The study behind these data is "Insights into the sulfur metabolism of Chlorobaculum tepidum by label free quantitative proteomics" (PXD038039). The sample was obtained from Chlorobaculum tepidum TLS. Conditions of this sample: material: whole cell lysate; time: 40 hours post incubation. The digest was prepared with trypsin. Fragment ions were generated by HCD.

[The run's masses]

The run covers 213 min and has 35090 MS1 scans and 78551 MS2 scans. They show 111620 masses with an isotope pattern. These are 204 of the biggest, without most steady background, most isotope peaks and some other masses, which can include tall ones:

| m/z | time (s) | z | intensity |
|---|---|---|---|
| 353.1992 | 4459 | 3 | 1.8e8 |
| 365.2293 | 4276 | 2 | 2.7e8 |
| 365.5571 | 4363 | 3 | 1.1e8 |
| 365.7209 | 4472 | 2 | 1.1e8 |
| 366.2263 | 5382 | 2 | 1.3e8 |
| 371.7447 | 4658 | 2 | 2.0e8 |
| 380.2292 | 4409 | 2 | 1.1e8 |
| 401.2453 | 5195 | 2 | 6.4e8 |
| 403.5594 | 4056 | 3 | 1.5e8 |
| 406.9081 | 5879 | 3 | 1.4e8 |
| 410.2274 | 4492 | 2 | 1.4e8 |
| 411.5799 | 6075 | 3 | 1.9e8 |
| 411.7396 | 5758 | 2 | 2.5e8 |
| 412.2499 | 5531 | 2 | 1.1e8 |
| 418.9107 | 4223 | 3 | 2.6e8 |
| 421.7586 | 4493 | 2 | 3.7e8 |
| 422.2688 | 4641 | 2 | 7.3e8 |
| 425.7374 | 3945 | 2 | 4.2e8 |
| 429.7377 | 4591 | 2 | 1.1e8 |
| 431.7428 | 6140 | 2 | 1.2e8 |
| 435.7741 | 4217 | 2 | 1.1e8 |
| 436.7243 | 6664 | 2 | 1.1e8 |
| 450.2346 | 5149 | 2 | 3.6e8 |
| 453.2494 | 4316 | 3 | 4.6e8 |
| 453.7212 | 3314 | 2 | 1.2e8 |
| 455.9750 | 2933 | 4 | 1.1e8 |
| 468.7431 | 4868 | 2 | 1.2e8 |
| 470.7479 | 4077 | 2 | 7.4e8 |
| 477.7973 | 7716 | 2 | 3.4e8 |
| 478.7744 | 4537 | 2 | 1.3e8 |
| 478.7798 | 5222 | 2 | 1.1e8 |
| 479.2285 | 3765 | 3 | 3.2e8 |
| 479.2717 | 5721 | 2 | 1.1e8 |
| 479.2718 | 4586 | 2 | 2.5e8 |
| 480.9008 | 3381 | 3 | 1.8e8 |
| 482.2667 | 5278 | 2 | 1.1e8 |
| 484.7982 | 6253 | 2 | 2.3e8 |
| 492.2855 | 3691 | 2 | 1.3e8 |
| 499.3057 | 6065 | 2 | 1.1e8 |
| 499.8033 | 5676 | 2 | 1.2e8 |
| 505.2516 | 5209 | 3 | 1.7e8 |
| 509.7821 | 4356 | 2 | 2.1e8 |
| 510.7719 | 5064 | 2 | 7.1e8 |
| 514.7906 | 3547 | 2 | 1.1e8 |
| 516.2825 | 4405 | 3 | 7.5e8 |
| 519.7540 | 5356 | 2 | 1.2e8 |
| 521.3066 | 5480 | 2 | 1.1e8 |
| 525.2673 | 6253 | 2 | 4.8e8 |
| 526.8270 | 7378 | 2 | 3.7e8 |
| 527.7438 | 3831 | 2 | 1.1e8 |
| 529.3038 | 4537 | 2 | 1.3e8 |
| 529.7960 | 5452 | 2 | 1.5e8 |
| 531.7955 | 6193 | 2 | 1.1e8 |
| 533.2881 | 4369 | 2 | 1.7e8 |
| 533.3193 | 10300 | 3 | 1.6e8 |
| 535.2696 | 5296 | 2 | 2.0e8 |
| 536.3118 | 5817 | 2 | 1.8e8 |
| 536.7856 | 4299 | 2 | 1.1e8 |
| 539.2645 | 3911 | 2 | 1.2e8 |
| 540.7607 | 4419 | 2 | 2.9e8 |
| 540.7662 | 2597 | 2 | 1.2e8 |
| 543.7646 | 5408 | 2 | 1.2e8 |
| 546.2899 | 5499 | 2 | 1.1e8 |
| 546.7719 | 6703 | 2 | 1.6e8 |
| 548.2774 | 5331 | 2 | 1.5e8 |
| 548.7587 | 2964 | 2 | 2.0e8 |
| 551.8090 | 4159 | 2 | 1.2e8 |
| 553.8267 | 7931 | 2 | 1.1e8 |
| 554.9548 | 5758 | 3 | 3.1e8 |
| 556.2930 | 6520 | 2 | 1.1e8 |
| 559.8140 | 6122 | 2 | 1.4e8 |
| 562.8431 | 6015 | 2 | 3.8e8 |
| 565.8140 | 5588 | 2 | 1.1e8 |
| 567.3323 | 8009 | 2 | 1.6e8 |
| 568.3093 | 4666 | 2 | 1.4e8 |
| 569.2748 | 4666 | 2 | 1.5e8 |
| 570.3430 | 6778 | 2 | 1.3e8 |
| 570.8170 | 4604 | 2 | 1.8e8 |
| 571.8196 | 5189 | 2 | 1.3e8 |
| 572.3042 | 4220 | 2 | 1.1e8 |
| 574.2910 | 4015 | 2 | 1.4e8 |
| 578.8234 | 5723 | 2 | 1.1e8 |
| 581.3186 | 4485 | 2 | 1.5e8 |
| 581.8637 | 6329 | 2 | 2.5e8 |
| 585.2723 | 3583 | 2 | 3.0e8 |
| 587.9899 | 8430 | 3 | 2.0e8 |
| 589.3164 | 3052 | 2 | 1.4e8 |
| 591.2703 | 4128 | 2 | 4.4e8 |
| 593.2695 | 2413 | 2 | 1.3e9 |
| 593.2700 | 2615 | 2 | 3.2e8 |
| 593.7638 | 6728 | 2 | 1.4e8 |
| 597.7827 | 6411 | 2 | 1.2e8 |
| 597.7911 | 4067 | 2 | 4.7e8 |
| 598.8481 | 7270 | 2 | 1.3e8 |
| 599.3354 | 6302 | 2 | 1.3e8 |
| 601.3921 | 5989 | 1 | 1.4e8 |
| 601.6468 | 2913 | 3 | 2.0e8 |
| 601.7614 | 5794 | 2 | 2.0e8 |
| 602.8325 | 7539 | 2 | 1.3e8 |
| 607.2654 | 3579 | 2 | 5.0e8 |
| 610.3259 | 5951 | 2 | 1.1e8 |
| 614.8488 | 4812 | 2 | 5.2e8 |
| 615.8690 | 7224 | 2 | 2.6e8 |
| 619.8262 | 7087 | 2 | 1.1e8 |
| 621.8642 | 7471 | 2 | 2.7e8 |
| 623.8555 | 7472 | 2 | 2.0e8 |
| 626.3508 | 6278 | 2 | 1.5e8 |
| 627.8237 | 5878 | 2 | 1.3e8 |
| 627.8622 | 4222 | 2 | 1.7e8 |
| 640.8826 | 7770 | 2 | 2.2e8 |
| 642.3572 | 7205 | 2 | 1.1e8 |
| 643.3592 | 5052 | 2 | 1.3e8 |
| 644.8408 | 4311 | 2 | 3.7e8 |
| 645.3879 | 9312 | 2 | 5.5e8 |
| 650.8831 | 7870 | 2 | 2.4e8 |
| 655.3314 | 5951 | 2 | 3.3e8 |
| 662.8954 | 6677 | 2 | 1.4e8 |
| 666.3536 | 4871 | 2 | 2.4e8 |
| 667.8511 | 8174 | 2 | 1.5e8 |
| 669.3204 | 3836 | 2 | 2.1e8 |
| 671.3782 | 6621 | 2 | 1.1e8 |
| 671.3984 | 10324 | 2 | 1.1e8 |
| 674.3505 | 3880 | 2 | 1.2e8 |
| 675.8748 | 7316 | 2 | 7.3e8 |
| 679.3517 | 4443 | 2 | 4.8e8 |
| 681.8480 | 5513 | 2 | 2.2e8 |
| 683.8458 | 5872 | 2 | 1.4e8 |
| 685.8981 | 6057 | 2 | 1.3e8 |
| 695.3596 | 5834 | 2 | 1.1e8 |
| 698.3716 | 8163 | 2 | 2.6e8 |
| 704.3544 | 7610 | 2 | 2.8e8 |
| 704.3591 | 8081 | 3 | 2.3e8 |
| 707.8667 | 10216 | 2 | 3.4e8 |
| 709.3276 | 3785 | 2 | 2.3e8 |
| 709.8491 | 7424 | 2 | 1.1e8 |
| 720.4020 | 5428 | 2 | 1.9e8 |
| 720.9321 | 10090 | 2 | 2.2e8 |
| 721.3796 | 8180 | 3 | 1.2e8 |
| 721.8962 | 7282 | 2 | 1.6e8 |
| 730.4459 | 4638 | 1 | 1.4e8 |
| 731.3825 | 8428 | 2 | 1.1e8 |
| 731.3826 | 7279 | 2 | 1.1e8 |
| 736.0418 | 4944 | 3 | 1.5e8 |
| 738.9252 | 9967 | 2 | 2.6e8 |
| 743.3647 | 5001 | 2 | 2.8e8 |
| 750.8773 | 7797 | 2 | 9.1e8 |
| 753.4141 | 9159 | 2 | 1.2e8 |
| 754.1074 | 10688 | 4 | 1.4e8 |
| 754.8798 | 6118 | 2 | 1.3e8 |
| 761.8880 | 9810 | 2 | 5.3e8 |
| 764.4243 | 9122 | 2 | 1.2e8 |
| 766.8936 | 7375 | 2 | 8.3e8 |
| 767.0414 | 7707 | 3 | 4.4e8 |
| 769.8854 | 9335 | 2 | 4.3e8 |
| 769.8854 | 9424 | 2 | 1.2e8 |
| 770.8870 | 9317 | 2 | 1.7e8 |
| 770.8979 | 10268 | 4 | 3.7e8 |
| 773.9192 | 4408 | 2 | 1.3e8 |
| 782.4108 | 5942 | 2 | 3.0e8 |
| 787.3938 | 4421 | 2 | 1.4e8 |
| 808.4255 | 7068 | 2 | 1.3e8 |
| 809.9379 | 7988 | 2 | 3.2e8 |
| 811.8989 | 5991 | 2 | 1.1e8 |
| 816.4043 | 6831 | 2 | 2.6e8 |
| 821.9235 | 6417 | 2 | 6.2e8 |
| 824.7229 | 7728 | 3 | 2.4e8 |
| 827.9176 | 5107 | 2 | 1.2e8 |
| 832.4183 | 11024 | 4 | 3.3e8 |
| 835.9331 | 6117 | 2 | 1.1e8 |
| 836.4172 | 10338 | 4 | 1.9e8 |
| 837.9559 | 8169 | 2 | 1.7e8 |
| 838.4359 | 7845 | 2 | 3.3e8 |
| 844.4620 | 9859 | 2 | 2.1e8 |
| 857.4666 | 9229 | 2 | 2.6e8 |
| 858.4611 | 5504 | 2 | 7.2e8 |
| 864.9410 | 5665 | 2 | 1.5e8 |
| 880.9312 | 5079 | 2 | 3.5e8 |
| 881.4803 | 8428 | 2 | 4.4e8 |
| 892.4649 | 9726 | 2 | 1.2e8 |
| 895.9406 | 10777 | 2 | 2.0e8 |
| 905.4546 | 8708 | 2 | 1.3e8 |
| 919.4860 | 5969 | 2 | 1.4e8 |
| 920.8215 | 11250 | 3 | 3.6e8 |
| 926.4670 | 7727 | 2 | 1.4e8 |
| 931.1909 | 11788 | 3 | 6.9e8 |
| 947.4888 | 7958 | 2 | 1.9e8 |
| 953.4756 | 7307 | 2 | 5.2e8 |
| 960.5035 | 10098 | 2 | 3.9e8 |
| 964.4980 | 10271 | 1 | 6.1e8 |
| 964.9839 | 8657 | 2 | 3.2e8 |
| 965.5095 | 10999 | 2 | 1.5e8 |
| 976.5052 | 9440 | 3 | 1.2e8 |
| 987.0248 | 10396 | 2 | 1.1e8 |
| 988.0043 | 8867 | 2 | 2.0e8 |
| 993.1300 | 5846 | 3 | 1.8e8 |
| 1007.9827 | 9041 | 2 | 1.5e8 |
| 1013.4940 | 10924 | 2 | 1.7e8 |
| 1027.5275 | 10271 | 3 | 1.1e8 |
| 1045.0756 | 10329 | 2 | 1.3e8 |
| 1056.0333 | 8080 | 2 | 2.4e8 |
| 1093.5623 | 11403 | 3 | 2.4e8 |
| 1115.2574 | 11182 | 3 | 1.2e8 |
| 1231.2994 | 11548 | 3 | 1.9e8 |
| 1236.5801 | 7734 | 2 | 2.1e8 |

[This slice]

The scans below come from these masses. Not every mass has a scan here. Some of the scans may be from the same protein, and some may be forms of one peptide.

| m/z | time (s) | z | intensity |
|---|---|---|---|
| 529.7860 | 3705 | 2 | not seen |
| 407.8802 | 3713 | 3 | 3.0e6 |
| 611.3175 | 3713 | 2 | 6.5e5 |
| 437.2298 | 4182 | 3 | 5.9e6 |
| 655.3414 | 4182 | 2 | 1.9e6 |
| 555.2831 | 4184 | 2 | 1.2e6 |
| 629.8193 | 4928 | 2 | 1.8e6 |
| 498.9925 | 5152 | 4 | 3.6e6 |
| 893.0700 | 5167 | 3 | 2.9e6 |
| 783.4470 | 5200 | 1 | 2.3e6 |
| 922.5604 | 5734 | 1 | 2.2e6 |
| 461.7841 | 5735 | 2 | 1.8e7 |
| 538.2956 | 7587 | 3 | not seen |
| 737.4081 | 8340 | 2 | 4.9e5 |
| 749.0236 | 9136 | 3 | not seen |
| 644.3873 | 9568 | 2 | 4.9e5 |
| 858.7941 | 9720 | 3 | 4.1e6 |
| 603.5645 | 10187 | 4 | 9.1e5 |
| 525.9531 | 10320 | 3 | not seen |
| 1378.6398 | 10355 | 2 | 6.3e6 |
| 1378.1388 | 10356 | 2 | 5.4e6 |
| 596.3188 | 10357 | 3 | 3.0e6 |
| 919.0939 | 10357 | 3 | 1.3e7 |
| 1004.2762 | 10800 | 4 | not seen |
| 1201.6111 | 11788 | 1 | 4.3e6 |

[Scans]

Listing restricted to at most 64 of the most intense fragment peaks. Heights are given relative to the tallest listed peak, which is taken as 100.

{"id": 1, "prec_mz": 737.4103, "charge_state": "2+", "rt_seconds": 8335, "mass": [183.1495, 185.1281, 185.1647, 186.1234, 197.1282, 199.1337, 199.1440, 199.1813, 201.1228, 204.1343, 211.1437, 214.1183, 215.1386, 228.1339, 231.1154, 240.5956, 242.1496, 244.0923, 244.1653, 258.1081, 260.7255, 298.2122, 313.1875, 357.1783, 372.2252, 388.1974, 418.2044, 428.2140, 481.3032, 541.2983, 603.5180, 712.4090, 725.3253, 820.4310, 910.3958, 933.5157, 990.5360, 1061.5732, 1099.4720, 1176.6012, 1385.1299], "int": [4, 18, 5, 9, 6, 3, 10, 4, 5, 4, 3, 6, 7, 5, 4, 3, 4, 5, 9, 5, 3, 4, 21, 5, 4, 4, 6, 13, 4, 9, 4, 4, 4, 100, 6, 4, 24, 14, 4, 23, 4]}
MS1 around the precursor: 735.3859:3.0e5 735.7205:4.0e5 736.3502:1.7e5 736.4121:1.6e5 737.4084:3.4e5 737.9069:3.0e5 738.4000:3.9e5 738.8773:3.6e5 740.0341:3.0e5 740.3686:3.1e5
Ions assigned:
- int. IP-CO, 183.15
- b2, 185.13
- int. IP, 211.14
- int. AGI, 242.15
- int. DAG, 244.09
- b3, 298.21
- int. IDAG, 357.18
- b6, 541.30
- y8, 820.43
- y9, 933.52
- y10, 990.54
- y11, 1061.57
- y12, 1176.60
Matches: {"ALIDAGIPAFTATGR": "high"}

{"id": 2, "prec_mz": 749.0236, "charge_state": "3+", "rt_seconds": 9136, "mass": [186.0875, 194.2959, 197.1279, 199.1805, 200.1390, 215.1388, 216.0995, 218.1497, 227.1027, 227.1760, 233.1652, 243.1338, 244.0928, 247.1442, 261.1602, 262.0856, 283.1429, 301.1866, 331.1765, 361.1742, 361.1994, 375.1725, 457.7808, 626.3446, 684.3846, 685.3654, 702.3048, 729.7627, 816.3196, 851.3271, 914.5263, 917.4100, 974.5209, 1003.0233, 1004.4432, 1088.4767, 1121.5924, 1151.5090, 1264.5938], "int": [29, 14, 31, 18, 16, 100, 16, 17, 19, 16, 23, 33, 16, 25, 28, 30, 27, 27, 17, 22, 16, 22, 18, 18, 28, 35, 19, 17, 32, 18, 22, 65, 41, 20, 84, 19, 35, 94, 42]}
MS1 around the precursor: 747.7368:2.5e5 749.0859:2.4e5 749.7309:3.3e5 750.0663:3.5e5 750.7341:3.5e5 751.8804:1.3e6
Ions assigned:
- a2, 215.14
- b2, 243.13
- y3, 301.19
- b6-H2O, 702.30
- y9, 917.41
- y10, 1004.44
- y11, 1151.51
- y12, 1264.59
Matches: {"EIANEYFLLFSGGSDYHGPK picked at isotope +1": "high"}

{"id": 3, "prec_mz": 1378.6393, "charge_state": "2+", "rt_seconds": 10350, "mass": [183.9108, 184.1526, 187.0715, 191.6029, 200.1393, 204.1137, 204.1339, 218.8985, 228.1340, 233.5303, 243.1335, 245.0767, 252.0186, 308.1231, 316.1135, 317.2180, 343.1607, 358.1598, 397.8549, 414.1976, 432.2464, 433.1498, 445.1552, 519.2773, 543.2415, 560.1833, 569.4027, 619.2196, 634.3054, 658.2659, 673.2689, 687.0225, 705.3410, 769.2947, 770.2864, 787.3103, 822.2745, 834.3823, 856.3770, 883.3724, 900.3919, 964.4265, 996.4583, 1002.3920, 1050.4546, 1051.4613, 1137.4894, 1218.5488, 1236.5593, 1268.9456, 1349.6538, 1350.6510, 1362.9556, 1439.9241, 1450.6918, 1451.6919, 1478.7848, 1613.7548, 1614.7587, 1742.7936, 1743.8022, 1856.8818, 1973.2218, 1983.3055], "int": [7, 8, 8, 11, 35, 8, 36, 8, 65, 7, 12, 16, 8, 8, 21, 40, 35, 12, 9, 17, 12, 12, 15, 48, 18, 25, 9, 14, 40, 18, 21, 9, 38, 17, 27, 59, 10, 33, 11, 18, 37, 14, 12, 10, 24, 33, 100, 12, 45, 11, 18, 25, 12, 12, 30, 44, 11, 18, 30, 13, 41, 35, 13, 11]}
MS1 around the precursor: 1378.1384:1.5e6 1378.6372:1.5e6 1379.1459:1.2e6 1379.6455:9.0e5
Ions assigned:
- int. DA, 187.07
- a2, 200.14
- y2, 204.13
- b2, 228.13
- int. EI, 243.13
- int. ED, 245.08
- int. DAE, 316.11
- y3, 317.22
- b3, 343.16
- int. DEI, 358.16
- b4, 414.20
- y4, 432.25
- int. AEDE, 445.16
- y5, 519.28
- b5, 543.24
- y6, 634.31
- b6, 658.27
- y7, 705.34
- b7-H2O, 769.29
- b7-NH3, 770.29
- b7, 787.31
- y8, 834.38
- b8-NH3, 883.37
- b8, 900.39
- b9-NH3, 996.46
- y10, 1050.45
- y10 isotope, 1051.46
- y11, 1137.49
- y12-H2O, 1218.55
- y12, 1236.56
- y13, 1349.65
- y13 isotope, 1350.65
- y14, 1450.69
- y14 isotope, 1451.69
- y15, 1613.75
- y15 isotope, 1614.76
- y16, 1742.79
- y16 isotope, 1743.80
Matches: {"NLDAEDEIIEYTLVSSEEADSDLGK picked at isotope +1": "very high"}

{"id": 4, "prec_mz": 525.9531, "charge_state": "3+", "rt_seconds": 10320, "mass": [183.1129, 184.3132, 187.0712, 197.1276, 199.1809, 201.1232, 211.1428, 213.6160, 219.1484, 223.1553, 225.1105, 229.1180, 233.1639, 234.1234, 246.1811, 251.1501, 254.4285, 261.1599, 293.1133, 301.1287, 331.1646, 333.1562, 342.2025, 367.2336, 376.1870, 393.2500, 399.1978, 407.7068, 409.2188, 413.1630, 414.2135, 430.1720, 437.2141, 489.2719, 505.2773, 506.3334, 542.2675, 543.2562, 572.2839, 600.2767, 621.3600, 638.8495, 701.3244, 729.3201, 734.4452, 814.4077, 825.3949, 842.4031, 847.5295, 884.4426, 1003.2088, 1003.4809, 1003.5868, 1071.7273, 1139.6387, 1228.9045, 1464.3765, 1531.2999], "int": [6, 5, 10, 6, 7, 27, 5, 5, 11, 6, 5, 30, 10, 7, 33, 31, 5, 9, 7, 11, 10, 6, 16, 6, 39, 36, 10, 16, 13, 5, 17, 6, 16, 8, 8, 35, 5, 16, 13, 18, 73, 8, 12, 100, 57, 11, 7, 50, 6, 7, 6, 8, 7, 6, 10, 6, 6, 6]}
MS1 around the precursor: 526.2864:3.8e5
Ions assigned:
- b2, 187.07
- y3++, 197.13
- int. LD-CO, 201.12
- int. LH-CO, 223.16
- int. LD, 229.12
- int. IF-CO, 233.16
- y2, 246.18
- int. LH, 251.15
- int. IF, 261.16
- int. YE, 293.11
- int. HY, 301.13
- int. ILD, 342.20
- int. DIF, 376.19
- y3, 393.25
- a4, 409.22
- int. LHY, 414.21
- int. HYE, 430.17
- b4, 437.21
- int. LDIF, 489.27
- y4, 506.33
- int. ELHY, 543.26
- a5, 572.28
- b5, 600.28
- y5, 621.36
- y10++, 638.85
- a6, 701.32
- b6, 729.32
- y6, 734.45
- a7, 814.41
- b7, 842.40
- y7, 847.53
- y9, 1139.64
Matches: {"GELHYEILDIFVK": "very high"}

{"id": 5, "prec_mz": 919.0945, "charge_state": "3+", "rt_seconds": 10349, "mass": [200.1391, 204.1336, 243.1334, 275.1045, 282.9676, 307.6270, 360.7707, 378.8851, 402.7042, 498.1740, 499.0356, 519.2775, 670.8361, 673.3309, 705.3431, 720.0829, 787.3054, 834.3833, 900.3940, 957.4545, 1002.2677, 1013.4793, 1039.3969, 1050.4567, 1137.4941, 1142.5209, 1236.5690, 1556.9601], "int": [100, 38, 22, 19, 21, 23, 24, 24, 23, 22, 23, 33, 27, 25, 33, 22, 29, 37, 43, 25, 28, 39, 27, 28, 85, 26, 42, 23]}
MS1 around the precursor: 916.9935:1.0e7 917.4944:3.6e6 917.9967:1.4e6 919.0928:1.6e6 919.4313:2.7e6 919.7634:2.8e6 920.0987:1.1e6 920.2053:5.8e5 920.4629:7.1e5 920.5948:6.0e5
Ions assigned:
- a2, 200.14
- y2, 204.13
- int. EI, 243.13
- y5, 519.28
- y7, 705.34
- b7, 787.31
- y8, 834.38
- b8, 900.39
- b9, 1013.48
- y10, 1050.46
- y11, 1137.49
- b10, 1142.52
- y12, 1236.57
Matches: {"NLDAEDEIIEYTLVSSEEADSDLGK": "high"}

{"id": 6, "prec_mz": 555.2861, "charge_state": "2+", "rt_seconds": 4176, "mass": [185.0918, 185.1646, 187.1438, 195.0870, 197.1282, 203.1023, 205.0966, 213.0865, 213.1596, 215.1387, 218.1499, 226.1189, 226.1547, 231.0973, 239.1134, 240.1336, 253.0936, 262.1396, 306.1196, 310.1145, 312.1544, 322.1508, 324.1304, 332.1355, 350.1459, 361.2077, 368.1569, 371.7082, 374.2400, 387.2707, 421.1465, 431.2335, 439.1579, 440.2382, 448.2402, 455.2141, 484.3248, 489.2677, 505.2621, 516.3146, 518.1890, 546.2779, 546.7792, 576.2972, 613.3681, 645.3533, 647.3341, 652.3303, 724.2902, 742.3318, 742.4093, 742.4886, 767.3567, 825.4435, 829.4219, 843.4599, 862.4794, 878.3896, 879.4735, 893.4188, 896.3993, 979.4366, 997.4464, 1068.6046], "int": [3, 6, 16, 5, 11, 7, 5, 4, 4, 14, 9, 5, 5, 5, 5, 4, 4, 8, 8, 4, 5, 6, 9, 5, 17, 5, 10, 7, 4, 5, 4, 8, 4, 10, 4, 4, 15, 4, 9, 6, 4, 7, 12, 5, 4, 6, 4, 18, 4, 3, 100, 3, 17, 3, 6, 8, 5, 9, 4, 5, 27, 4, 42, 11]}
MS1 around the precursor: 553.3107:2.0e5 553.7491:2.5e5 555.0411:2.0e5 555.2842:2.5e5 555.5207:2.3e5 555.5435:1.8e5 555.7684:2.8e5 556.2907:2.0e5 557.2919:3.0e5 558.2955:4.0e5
Ions assigned:
- a2, 203.10
- b2-H2O, 213.09
- b2, 231.10
- b3-H2O, 350.15
- b3, 368.16
- y6++, 371.71
- y3, 387.27
- y7-H2O++, 431.23
- y7++, 440.24
- int. PEEV, 455.21
- y4, 516.31
- precursor-H2O++, 546.28
- y5, 645.35
- y6, 742.41
- y7, 879.47
Matches: {"ETHPEEVIR": "high"}

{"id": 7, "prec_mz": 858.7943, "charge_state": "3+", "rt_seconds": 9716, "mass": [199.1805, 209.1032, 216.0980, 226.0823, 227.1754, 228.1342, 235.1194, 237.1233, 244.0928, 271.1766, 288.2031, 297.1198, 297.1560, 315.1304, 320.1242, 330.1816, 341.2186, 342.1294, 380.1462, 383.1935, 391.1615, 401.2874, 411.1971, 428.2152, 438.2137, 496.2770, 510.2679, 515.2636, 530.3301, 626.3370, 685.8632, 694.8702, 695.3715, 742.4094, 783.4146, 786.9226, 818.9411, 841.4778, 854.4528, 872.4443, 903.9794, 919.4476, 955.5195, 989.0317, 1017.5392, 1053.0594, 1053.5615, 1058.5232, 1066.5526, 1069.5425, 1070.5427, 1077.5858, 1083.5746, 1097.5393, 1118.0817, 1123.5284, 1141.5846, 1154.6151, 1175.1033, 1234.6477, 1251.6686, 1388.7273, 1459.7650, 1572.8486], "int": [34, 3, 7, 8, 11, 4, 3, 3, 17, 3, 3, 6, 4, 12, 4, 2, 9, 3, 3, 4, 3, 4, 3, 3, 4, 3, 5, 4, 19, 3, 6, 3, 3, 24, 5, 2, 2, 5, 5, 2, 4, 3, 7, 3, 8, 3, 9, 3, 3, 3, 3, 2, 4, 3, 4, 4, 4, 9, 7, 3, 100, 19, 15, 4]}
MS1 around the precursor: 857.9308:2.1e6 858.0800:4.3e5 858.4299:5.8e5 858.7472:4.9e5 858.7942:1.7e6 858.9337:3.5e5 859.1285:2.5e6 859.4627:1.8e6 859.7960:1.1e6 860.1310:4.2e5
Ions assigned:
- a2, 199.18
- int. AH, 209.10
- int. NE-CO, 216.10
- int. NE-H2O, 226.08
- b2, 227.18
- int. IN, 228.13
- int. HP, 235.12
- int. NE, 244.09
- y2-NH3, 271.18
- y2, 288.20
- int. NEA-H2O, 297.12
- int. PAQ, 297.16
- int. NEA, 315.13
- b3, 341.22
- int. PDE, 342.13
- y3, 401.29
- int. PAQN, 411.20
- int. INEA, 428.22
- int. PAQNV, 510.27
- y4, 530.33
- y11++, 626.34
- y12-H2O++, 685.86
- y12++, 694.87
- y12++ isotope, 695.37
- y6, 742.41
- y14++, 786.92
- y7, 841.48
- y16++, 903.98
- y8, 955.52
- y18++, 989.03
- y19++, 1017.54
- y20++, 1053.06
- y9-NH3, 1066.55
- y9, 1083.57
- y10, 1154.62
- y11-NH3, 1234.65
- y11, 1251.67
- y12, 1388.73
- y13, 1459.77
- y14, 1572.85
Matches: {"LINEAGGLSFLAHPAQNVPDEILR": "very high"}

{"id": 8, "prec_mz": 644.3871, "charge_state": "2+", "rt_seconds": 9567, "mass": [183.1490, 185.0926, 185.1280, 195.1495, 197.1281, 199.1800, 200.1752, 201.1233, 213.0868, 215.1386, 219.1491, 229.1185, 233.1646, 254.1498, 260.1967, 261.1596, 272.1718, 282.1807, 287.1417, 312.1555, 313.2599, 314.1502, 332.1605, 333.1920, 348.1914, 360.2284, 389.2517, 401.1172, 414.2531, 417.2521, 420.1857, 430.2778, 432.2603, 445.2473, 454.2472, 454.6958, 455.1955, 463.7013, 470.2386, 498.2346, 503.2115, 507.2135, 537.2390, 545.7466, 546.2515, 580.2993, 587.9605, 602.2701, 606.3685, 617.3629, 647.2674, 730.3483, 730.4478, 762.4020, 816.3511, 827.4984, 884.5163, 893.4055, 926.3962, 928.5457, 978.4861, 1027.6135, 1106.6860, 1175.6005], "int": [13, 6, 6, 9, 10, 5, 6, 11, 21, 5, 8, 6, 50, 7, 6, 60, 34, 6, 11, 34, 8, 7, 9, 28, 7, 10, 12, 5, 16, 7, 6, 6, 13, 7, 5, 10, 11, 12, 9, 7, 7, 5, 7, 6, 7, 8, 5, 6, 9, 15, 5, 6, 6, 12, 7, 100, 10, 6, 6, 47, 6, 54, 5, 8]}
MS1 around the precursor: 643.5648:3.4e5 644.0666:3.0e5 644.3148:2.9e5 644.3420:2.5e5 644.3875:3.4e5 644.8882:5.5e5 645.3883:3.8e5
Ions assigned:
- int. TI-H2O, 197.13
- int. VT, 201.12
- int. TI, 215.14
- int. LD, 229.12
- a2, 233.16
- b2, 261.16
- int. FVT, 348.19
- b3, 360.23
- y3, 389.25
- y7++, 414.25
- int. FVTP, 445.25
- y5, 617.36
- y6, 730.45
- y7, 827.50
- y8, 928.55
- y9, 1027.61
Matches: {"IFVTPILDTIR": "very high"}

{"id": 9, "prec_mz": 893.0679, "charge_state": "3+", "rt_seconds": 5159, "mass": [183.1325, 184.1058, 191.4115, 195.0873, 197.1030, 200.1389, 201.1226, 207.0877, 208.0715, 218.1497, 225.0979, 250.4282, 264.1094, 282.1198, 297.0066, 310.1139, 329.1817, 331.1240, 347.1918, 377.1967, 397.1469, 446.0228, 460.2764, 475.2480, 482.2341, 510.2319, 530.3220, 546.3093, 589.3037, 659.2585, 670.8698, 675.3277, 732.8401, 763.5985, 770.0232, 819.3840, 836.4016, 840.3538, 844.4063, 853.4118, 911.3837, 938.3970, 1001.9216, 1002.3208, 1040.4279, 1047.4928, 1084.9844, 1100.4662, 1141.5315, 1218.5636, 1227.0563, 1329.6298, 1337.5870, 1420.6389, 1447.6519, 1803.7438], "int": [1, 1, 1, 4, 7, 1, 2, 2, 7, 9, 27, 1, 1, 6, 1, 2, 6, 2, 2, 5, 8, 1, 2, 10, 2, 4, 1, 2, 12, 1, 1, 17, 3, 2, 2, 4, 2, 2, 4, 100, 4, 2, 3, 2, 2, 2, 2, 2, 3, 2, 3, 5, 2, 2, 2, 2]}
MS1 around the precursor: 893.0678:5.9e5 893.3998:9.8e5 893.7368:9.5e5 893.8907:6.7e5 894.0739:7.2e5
Ions assigned:
- a2, 197.10
- y2-H2O, 200.14
- y2-NH3, 201.12
- b2-H2O, 207.09
- y2, 218.15
- b2, 225.10
- b3-H2O, 264.11
- b3, 282.12
- int. HGD, 310.11
- y3-H2O, 329.18
- int. SEN, 331.12
- y3, 347.19
- b4, 397.15
- y4, 460.28
- a5, 482.23
- b5, 510.23
- y14++, 819.38
- b8, 840.35
- b9, 911.38
- b18++, 1001.92
- b10, 1040.43
- b20-H2O++, 1100.47
- y22++, 1227.06
Matches: {"SHGDLSENAEYDAAREEQSQLEAK": "high"}

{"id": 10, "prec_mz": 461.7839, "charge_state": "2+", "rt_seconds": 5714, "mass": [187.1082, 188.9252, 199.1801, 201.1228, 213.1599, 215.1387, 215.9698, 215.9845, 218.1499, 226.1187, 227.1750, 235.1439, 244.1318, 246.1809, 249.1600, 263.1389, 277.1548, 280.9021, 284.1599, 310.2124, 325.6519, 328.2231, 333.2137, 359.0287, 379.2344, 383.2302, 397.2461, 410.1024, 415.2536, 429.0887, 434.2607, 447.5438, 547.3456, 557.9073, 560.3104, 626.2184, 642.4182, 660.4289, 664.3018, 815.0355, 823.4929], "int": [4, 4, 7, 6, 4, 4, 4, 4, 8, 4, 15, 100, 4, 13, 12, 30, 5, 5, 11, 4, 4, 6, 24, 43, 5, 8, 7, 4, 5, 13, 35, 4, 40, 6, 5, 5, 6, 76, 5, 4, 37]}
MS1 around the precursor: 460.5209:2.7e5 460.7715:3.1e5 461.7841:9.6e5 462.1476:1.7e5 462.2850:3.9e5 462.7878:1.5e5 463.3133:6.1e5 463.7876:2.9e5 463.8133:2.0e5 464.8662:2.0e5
Ions assigned:
- int. SV, 187.11
- int. IL-CO, 199.18
- int. LT, 215.14
- int. IL, 227.18
- a2, 235.14
- y2, 246.18
- int. YI-CO, 249.16
- b2, 263.14
- int. YI, 277.15
- int. ILT-H2O, 310.21
- int. ILT, 328.22
- y3, 333.21
- int. ILTS, 415.25
- y4, 434.26
- y5, 547.35
- y6-H2O, 642.42
- y6, 660.43
- y7, 823.49
Matches: {"VYILTSVK": "very high"}

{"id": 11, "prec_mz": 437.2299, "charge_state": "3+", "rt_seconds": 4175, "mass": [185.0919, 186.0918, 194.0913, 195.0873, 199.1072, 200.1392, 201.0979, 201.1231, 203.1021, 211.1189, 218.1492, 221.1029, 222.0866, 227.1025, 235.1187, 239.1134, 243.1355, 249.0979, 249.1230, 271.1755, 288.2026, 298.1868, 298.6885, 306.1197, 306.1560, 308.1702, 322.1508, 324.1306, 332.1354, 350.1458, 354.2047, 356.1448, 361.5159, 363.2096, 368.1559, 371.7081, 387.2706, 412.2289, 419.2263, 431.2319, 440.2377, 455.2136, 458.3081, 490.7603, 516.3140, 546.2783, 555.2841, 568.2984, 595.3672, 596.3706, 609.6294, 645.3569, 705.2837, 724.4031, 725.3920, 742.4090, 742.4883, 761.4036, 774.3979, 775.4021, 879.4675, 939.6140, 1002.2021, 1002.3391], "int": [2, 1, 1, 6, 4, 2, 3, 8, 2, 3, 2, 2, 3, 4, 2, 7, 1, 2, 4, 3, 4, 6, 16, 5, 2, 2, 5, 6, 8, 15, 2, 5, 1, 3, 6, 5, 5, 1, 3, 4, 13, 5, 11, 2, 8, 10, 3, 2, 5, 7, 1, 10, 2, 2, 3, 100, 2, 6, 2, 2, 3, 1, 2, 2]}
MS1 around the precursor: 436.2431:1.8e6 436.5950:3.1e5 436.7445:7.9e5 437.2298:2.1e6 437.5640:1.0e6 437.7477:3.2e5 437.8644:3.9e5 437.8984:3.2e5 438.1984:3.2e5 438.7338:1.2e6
Against scan 6, this peptide measures about 200.11 Da heavier. The two peak together, so the shorter may have broken off the longer in the ion source. Recurring here: scan 6's y3, y4, y5, y6, y6++, y7 and y7++.
Ions assigned:
- int. PE-CO, 199.11
- b2, 201.12
- int. TH-CO, 211.12
- int. TH-H2O, 221.10
- int. PE, 227.10
- int. HP, 235.12
- int. TH, 239.11
- int. IE, 243.14
- y2-NH3, 271.18
- y2, 288.20
- int. ETH-H2O, 350.15
- int. PEE, 356.14
- int. ETH, 368.16
- y6++, 371.71
- y3, 387.27
- y7++, 440.24
- int. PEEV, 455.21
- y8++, 490.76
- y4, 516.31
- y9-H2O++, 546.28
- y9++, 555.28
- int. PEEVI, 568.30
- y5, 645.36
- y6-H2O, 724.40
- y6, 742.41
- y7, 879.47
Matches: {"SIETHPEEVIR": "very high"}

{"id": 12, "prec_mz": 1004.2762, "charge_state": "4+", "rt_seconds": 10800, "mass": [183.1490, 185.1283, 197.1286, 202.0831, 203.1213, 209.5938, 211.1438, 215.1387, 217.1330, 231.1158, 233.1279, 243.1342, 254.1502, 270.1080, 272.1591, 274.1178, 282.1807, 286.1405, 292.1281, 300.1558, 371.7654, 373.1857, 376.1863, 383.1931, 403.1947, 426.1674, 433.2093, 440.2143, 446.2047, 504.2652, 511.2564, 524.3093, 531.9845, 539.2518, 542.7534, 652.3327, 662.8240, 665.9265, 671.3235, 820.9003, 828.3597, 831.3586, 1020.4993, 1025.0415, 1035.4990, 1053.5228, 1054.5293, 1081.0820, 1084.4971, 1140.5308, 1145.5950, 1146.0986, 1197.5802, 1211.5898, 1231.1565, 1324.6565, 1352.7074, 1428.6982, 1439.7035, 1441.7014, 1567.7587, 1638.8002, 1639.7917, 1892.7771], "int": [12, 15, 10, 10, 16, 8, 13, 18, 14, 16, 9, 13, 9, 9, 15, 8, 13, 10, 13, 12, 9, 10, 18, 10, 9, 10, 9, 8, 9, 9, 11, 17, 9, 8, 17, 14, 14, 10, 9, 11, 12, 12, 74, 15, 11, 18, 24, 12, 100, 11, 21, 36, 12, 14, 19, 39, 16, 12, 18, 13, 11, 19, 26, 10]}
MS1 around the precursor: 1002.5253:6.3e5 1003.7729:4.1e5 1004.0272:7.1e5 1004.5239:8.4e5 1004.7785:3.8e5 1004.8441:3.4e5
Ions assigned:
- b2, 185.13
- b3-H2O, 254.15
- b3, 272.16
- int. PLA, 282.18
- int. GID, 286.14
- int. ELG, 300.16
- int. PGVE, 383.19
- int. PLALE, 524.31
- y10++, 542.75
- y7, 831.36
- y10-CH4SO, 1020.50
- b10-H2O, 1035.50
- b10, 1053.52
- b10 isotope, 1054.53
- b21++, 1081.08
- y10, 1084.50
- b22++, 1145.60
- b22++ isotope, 1146.10
- y11, 1197.58
- b12, 1211.59
- b13, 1324.66
- b14, 1439.70
- b15, 1567.76
- b16, 1638.80
- b16 isotope, 1639.79
Matches: {"AISITDHDTVTGIDQAKPLALELGLELIPGVEM[+15.9949]SSAYK picked at isotope +2": "high"}

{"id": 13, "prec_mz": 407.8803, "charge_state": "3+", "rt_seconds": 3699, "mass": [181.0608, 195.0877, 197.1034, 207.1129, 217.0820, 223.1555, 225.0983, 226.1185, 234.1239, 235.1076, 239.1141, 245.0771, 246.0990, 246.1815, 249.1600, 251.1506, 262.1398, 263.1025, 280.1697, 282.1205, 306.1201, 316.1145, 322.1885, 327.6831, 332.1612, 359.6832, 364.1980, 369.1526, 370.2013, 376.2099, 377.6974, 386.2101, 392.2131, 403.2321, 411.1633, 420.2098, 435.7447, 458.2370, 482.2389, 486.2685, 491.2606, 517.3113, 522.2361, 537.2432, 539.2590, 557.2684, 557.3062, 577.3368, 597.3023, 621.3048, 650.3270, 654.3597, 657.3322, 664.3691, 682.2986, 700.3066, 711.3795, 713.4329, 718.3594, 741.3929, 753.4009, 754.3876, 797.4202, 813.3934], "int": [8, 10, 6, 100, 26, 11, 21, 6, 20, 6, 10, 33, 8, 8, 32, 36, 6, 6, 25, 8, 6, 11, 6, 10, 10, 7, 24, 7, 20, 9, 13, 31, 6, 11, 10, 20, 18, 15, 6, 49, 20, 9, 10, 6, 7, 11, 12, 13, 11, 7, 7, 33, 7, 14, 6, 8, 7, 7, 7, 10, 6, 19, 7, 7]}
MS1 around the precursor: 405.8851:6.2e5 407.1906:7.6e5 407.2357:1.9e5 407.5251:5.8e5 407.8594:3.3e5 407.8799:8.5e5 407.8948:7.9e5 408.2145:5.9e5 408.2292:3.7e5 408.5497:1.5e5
Ions assigned:
- y2, 246.18
- a2, 249.16
- y3-NH3, 392.21
- y5, 577.34
- y6, 664.37
- b8, 813.39
Matches: {"YLGSHSPAYVK": "high"}

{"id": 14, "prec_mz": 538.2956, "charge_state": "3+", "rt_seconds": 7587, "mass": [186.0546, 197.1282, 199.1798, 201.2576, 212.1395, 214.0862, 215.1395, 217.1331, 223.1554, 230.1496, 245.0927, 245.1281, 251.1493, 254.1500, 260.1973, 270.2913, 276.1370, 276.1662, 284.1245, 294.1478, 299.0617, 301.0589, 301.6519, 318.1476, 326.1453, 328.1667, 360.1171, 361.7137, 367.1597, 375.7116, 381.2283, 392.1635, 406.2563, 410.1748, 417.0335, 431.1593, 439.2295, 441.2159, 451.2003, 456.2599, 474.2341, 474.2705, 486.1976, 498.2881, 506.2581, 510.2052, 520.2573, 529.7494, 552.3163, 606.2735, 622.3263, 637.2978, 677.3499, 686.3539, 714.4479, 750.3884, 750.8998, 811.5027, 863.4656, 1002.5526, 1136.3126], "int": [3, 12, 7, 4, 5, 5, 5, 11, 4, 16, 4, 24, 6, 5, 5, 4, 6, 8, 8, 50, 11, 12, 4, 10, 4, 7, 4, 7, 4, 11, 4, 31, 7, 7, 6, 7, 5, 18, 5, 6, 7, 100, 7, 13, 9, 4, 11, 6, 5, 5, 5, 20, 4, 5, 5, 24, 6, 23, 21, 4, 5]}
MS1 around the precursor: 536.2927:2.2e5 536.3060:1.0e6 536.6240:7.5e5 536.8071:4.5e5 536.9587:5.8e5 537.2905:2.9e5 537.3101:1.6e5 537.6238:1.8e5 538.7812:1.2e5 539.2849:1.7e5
Ions assigned:
- y2, 276.17
- b6++, 375.71
- y4, 506.26
- y5, 637.30
- y11-H2O++, 677.35
- y11++, 686.35
- y6, 750.39
- y7, 863.47
Matches: {"LKEELHLLMTETR": "very high"}

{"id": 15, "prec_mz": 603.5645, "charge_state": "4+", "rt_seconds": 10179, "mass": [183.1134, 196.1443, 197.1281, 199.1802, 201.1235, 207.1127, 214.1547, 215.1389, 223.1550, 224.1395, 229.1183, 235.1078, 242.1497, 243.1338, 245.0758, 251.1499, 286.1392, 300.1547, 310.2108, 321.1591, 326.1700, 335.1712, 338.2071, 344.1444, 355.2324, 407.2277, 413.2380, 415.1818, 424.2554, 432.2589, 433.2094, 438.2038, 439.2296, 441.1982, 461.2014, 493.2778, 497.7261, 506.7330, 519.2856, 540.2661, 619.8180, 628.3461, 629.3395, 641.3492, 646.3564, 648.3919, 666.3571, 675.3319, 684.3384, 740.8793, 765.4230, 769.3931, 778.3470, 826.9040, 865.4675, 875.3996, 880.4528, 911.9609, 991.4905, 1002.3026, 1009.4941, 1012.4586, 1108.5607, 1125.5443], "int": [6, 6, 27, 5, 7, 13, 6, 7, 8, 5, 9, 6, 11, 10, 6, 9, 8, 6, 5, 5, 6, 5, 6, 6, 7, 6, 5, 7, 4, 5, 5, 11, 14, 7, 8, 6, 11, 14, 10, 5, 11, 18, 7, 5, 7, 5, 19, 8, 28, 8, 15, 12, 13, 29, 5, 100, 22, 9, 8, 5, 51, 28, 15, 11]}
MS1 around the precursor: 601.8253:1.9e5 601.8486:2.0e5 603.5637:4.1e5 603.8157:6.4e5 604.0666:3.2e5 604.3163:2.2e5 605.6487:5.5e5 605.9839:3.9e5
Ions assigned:
- int. IS-H2O, 183.11
- int. IS, 201.12
- int. SF-CO, 207.11
- a2, 214.15
- int. LE-CO, 215.14
- int. IH-CO, 223.16
- b2-H2O, 224.14
- int. LD, 229.12
- int. SF, 235.11
- b2, 242.15
- int. LE, 243.13
- int. IH, 251.15
- int. GLD, 286.14
- int. GLE, 300.15
- y2-NH3, 321.16
- b3-NH3, 338.21
- b3, 355.23
- int. GLEI, 413.24
- int. DGLE, 415.18
- b4-H2O, 424.26
- int. FGLD, 433.21
- y7++, 438.20
- y3, 439.23
- int. EIIH, 493.28
- y8-H2O++, 497.73
- y8++, 506.73
- y10++, 619.82
- b6-H2O, 628.35
- b6, 646.36
- y11-H2O++, 675.33
- y11++, 684.34
- y12++, 740.88
- y13++, 769.39
- y6, 778.35
- y14++, 826.90
- y7, 875.40
- y16++, 911.96
- y8, 1012.46
- y9, 1125.54
Matches: {"QLISFGLDGLEIIHPSHDTYR": "very high"}

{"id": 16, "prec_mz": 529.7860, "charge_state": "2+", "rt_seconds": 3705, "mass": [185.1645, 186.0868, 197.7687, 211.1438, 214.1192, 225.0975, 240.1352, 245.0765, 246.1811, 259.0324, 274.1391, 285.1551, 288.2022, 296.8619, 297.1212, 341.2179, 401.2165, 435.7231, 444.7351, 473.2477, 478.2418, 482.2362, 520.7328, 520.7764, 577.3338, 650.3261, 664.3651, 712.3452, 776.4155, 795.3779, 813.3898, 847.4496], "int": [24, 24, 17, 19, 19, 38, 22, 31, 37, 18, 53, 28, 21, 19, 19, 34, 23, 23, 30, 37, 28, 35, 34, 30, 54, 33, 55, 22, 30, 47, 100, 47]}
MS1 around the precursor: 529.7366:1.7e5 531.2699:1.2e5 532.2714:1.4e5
Against scan 13, this peptide measures about 163.06 Da lighter. The peaks in common include scan 13's y2, y5 and y6. Shifted by that mass: that scan's b8 to 650.33 (b7 here).
Ions assigned:
- int. SH, 225.10
- b3-H2O, 240.14
- y2, 246.18
- y7++, 401.22
- y8-H2O++, 435.72
- y8++, 444.74
- y9++, 473.25
- b5, 482.24
- precursor-H2O++, 520.78
- y5, 577.33
- b7, 650.33
- y6, 664.37
- b8-H2O, 795.38
- b8, 813.39
Matches: {"LGSHSPAYVK": "very high"}

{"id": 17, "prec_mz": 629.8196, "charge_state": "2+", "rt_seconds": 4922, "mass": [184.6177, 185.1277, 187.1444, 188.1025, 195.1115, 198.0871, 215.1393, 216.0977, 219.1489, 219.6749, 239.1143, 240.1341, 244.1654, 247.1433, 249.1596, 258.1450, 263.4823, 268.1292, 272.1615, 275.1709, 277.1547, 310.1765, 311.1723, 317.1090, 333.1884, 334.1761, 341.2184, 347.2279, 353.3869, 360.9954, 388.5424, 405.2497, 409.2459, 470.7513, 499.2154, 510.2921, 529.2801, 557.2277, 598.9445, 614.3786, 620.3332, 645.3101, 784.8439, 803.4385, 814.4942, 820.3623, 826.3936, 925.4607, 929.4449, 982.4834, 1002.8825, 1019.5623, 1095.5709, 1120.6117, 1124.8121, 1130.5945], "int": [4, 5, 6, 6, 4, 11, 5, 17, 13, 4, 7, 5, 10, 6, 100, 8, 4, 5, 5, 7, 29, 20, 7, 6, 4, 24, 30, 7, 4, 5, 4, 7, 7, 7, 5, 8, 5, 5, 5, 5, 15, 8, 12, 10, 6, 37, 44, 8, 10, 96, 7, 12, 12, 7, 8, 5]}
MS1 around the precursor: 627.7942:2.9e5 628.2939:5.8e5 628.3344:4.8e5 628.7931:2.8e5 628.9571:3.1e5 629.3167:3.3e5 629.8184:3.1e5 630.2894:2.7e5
Ions assigned:
- a2, 249.16
- b2, 277.15
- y2, 310.18
- int. SND, 317.11
- b3, 334.18
- y3, 409.25
- y4, 510.29
- y7, 826.39
- y8, 925.46
- y9, 982.48
- y10, 1095.57
Matches: {"YLGVSNDTVYK": "very high"}

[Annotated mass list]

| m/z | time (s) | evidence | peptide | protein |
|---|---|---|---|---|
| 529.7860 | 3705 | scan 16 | LGSHSPAYVK | Polymerase/histidinol phosphatase N-terminal domain-containing protein (Q8KFJ8) |
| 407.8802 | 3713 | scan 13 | YLGSHSPAYVK | Polymerase/histidinol phosphatase N-terminal domain-containing protein (Q8KFJ8) |
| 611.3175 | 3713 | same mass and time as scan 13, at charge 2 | YLGSHSPAYVK | Polymerase/histidinol phosphatase N-terminal domain-containing protein (Q8KFJ8) |
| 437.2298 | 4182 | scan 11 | SIETHPEEVIR | Polymerase/histidinol phosphatase N-terminal domain-containing protein (Q8KFJ8) |
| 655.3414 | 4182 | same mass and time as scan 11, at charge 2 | SIETHPEEVIR | Polymerase/histidinol phosphatase N-terminal domain-containing protein (Q8KFJ8) |
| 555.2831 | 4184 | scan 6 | ETHPEEVIR | Polymerase/histidinol phosphatase N-terminal domain-containing protein (Q8KFJ8) |
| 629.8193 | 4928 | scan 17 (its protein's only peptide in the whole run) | YLGVSNDTVYK | VrlI protein (Q8KEL4) (rests on one peptide) |
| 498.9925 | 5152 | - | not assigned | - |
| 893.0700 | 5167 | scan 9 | SHGDLSENAEYDAAREEQSQLEAK | greA |
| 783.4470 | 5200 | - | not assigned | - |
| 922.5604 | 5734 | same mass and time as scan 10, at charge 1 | VYILTSVK | greA |
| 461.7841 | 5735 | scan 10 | VYILTSVK | greA |
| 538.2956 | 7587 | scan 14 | LKEELHLLMTETR | greA |
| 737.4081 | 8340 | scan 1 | ALIDAGIPAFTATGR | Nitrogen regulatory protein, P-II family (Q8KC90) |
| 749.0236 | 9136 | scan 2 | EIANEYFLLFSGGSDYHGPK picked at isotope +1 | Polymerase/histidinol phosphatase N-terminal domain-containing protein (Q8KFJ8) |
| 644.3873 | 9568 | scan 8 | IFVTPILDTIR | Nitrogen regulatory protein, P-II family (Q8KC90) |
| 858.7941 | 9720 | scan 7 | LINEAGGLSFLAHPAQNVPDEILR | Polymerase/histidinol phosphatase N-terminal domain-containing protein (Q8KFJ8) |
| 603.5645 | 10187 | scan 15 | QLISFGLDGLEIIHPSHDTYR | Polymerase/histidinol phosphatase N-terminal domain-containing protein (Q8KFJ8) |
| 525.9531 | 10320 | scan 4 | GELHYEILDIFVK | greA |
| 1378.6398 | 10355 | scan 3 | NLDAEDEIIEYTLVSSEEADSDLGK picked at isotope +1 | greA |
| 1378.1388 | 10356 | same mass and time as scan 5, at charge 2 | NLDAEDEIIEYTLVSSEEADSDLGK | greA |
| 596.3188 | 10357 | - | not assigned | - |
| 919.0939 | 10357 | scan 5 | NLDAEDEIIEYTLVSSEEADSDLGK | greA |
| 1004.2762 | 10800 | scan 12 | AISITDHDTVTGIDQAKPLALELGLELIPGVEM[+15.9949]SSAYK picked at isotope +2 | Polymerase/histidinol phosphatase N-terminal domain-containing protein (Q8KFJ8) |
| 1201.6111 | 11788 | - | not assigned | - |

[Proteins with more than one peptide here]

- Scans 1 and 8: 2 peptides of Nitrogen regulatory protein, P-II family (CT1535, Q8KC90). These scans cover residues 19-33 and 103-113 of its 125 residues.
- Scans 2, 6, 7, 11, 12, 13, 15 and 16: 8 peptides of Polymerase/histidinol phosphatase N-terminal domain-containing protein (CT0328, Q8KFJ8). These scans cover residues 45-82, 168-234 and 240-259 of its 288 residues.
- Scans 3, 4, 5, 9, 10 and 14: 5 peptides of Transcription elongation factor GreA (greA, Q8KCH5). These scans cover residues 15-27, 39-62, 86-93, 96-120 and 147-159 of its 159 residues.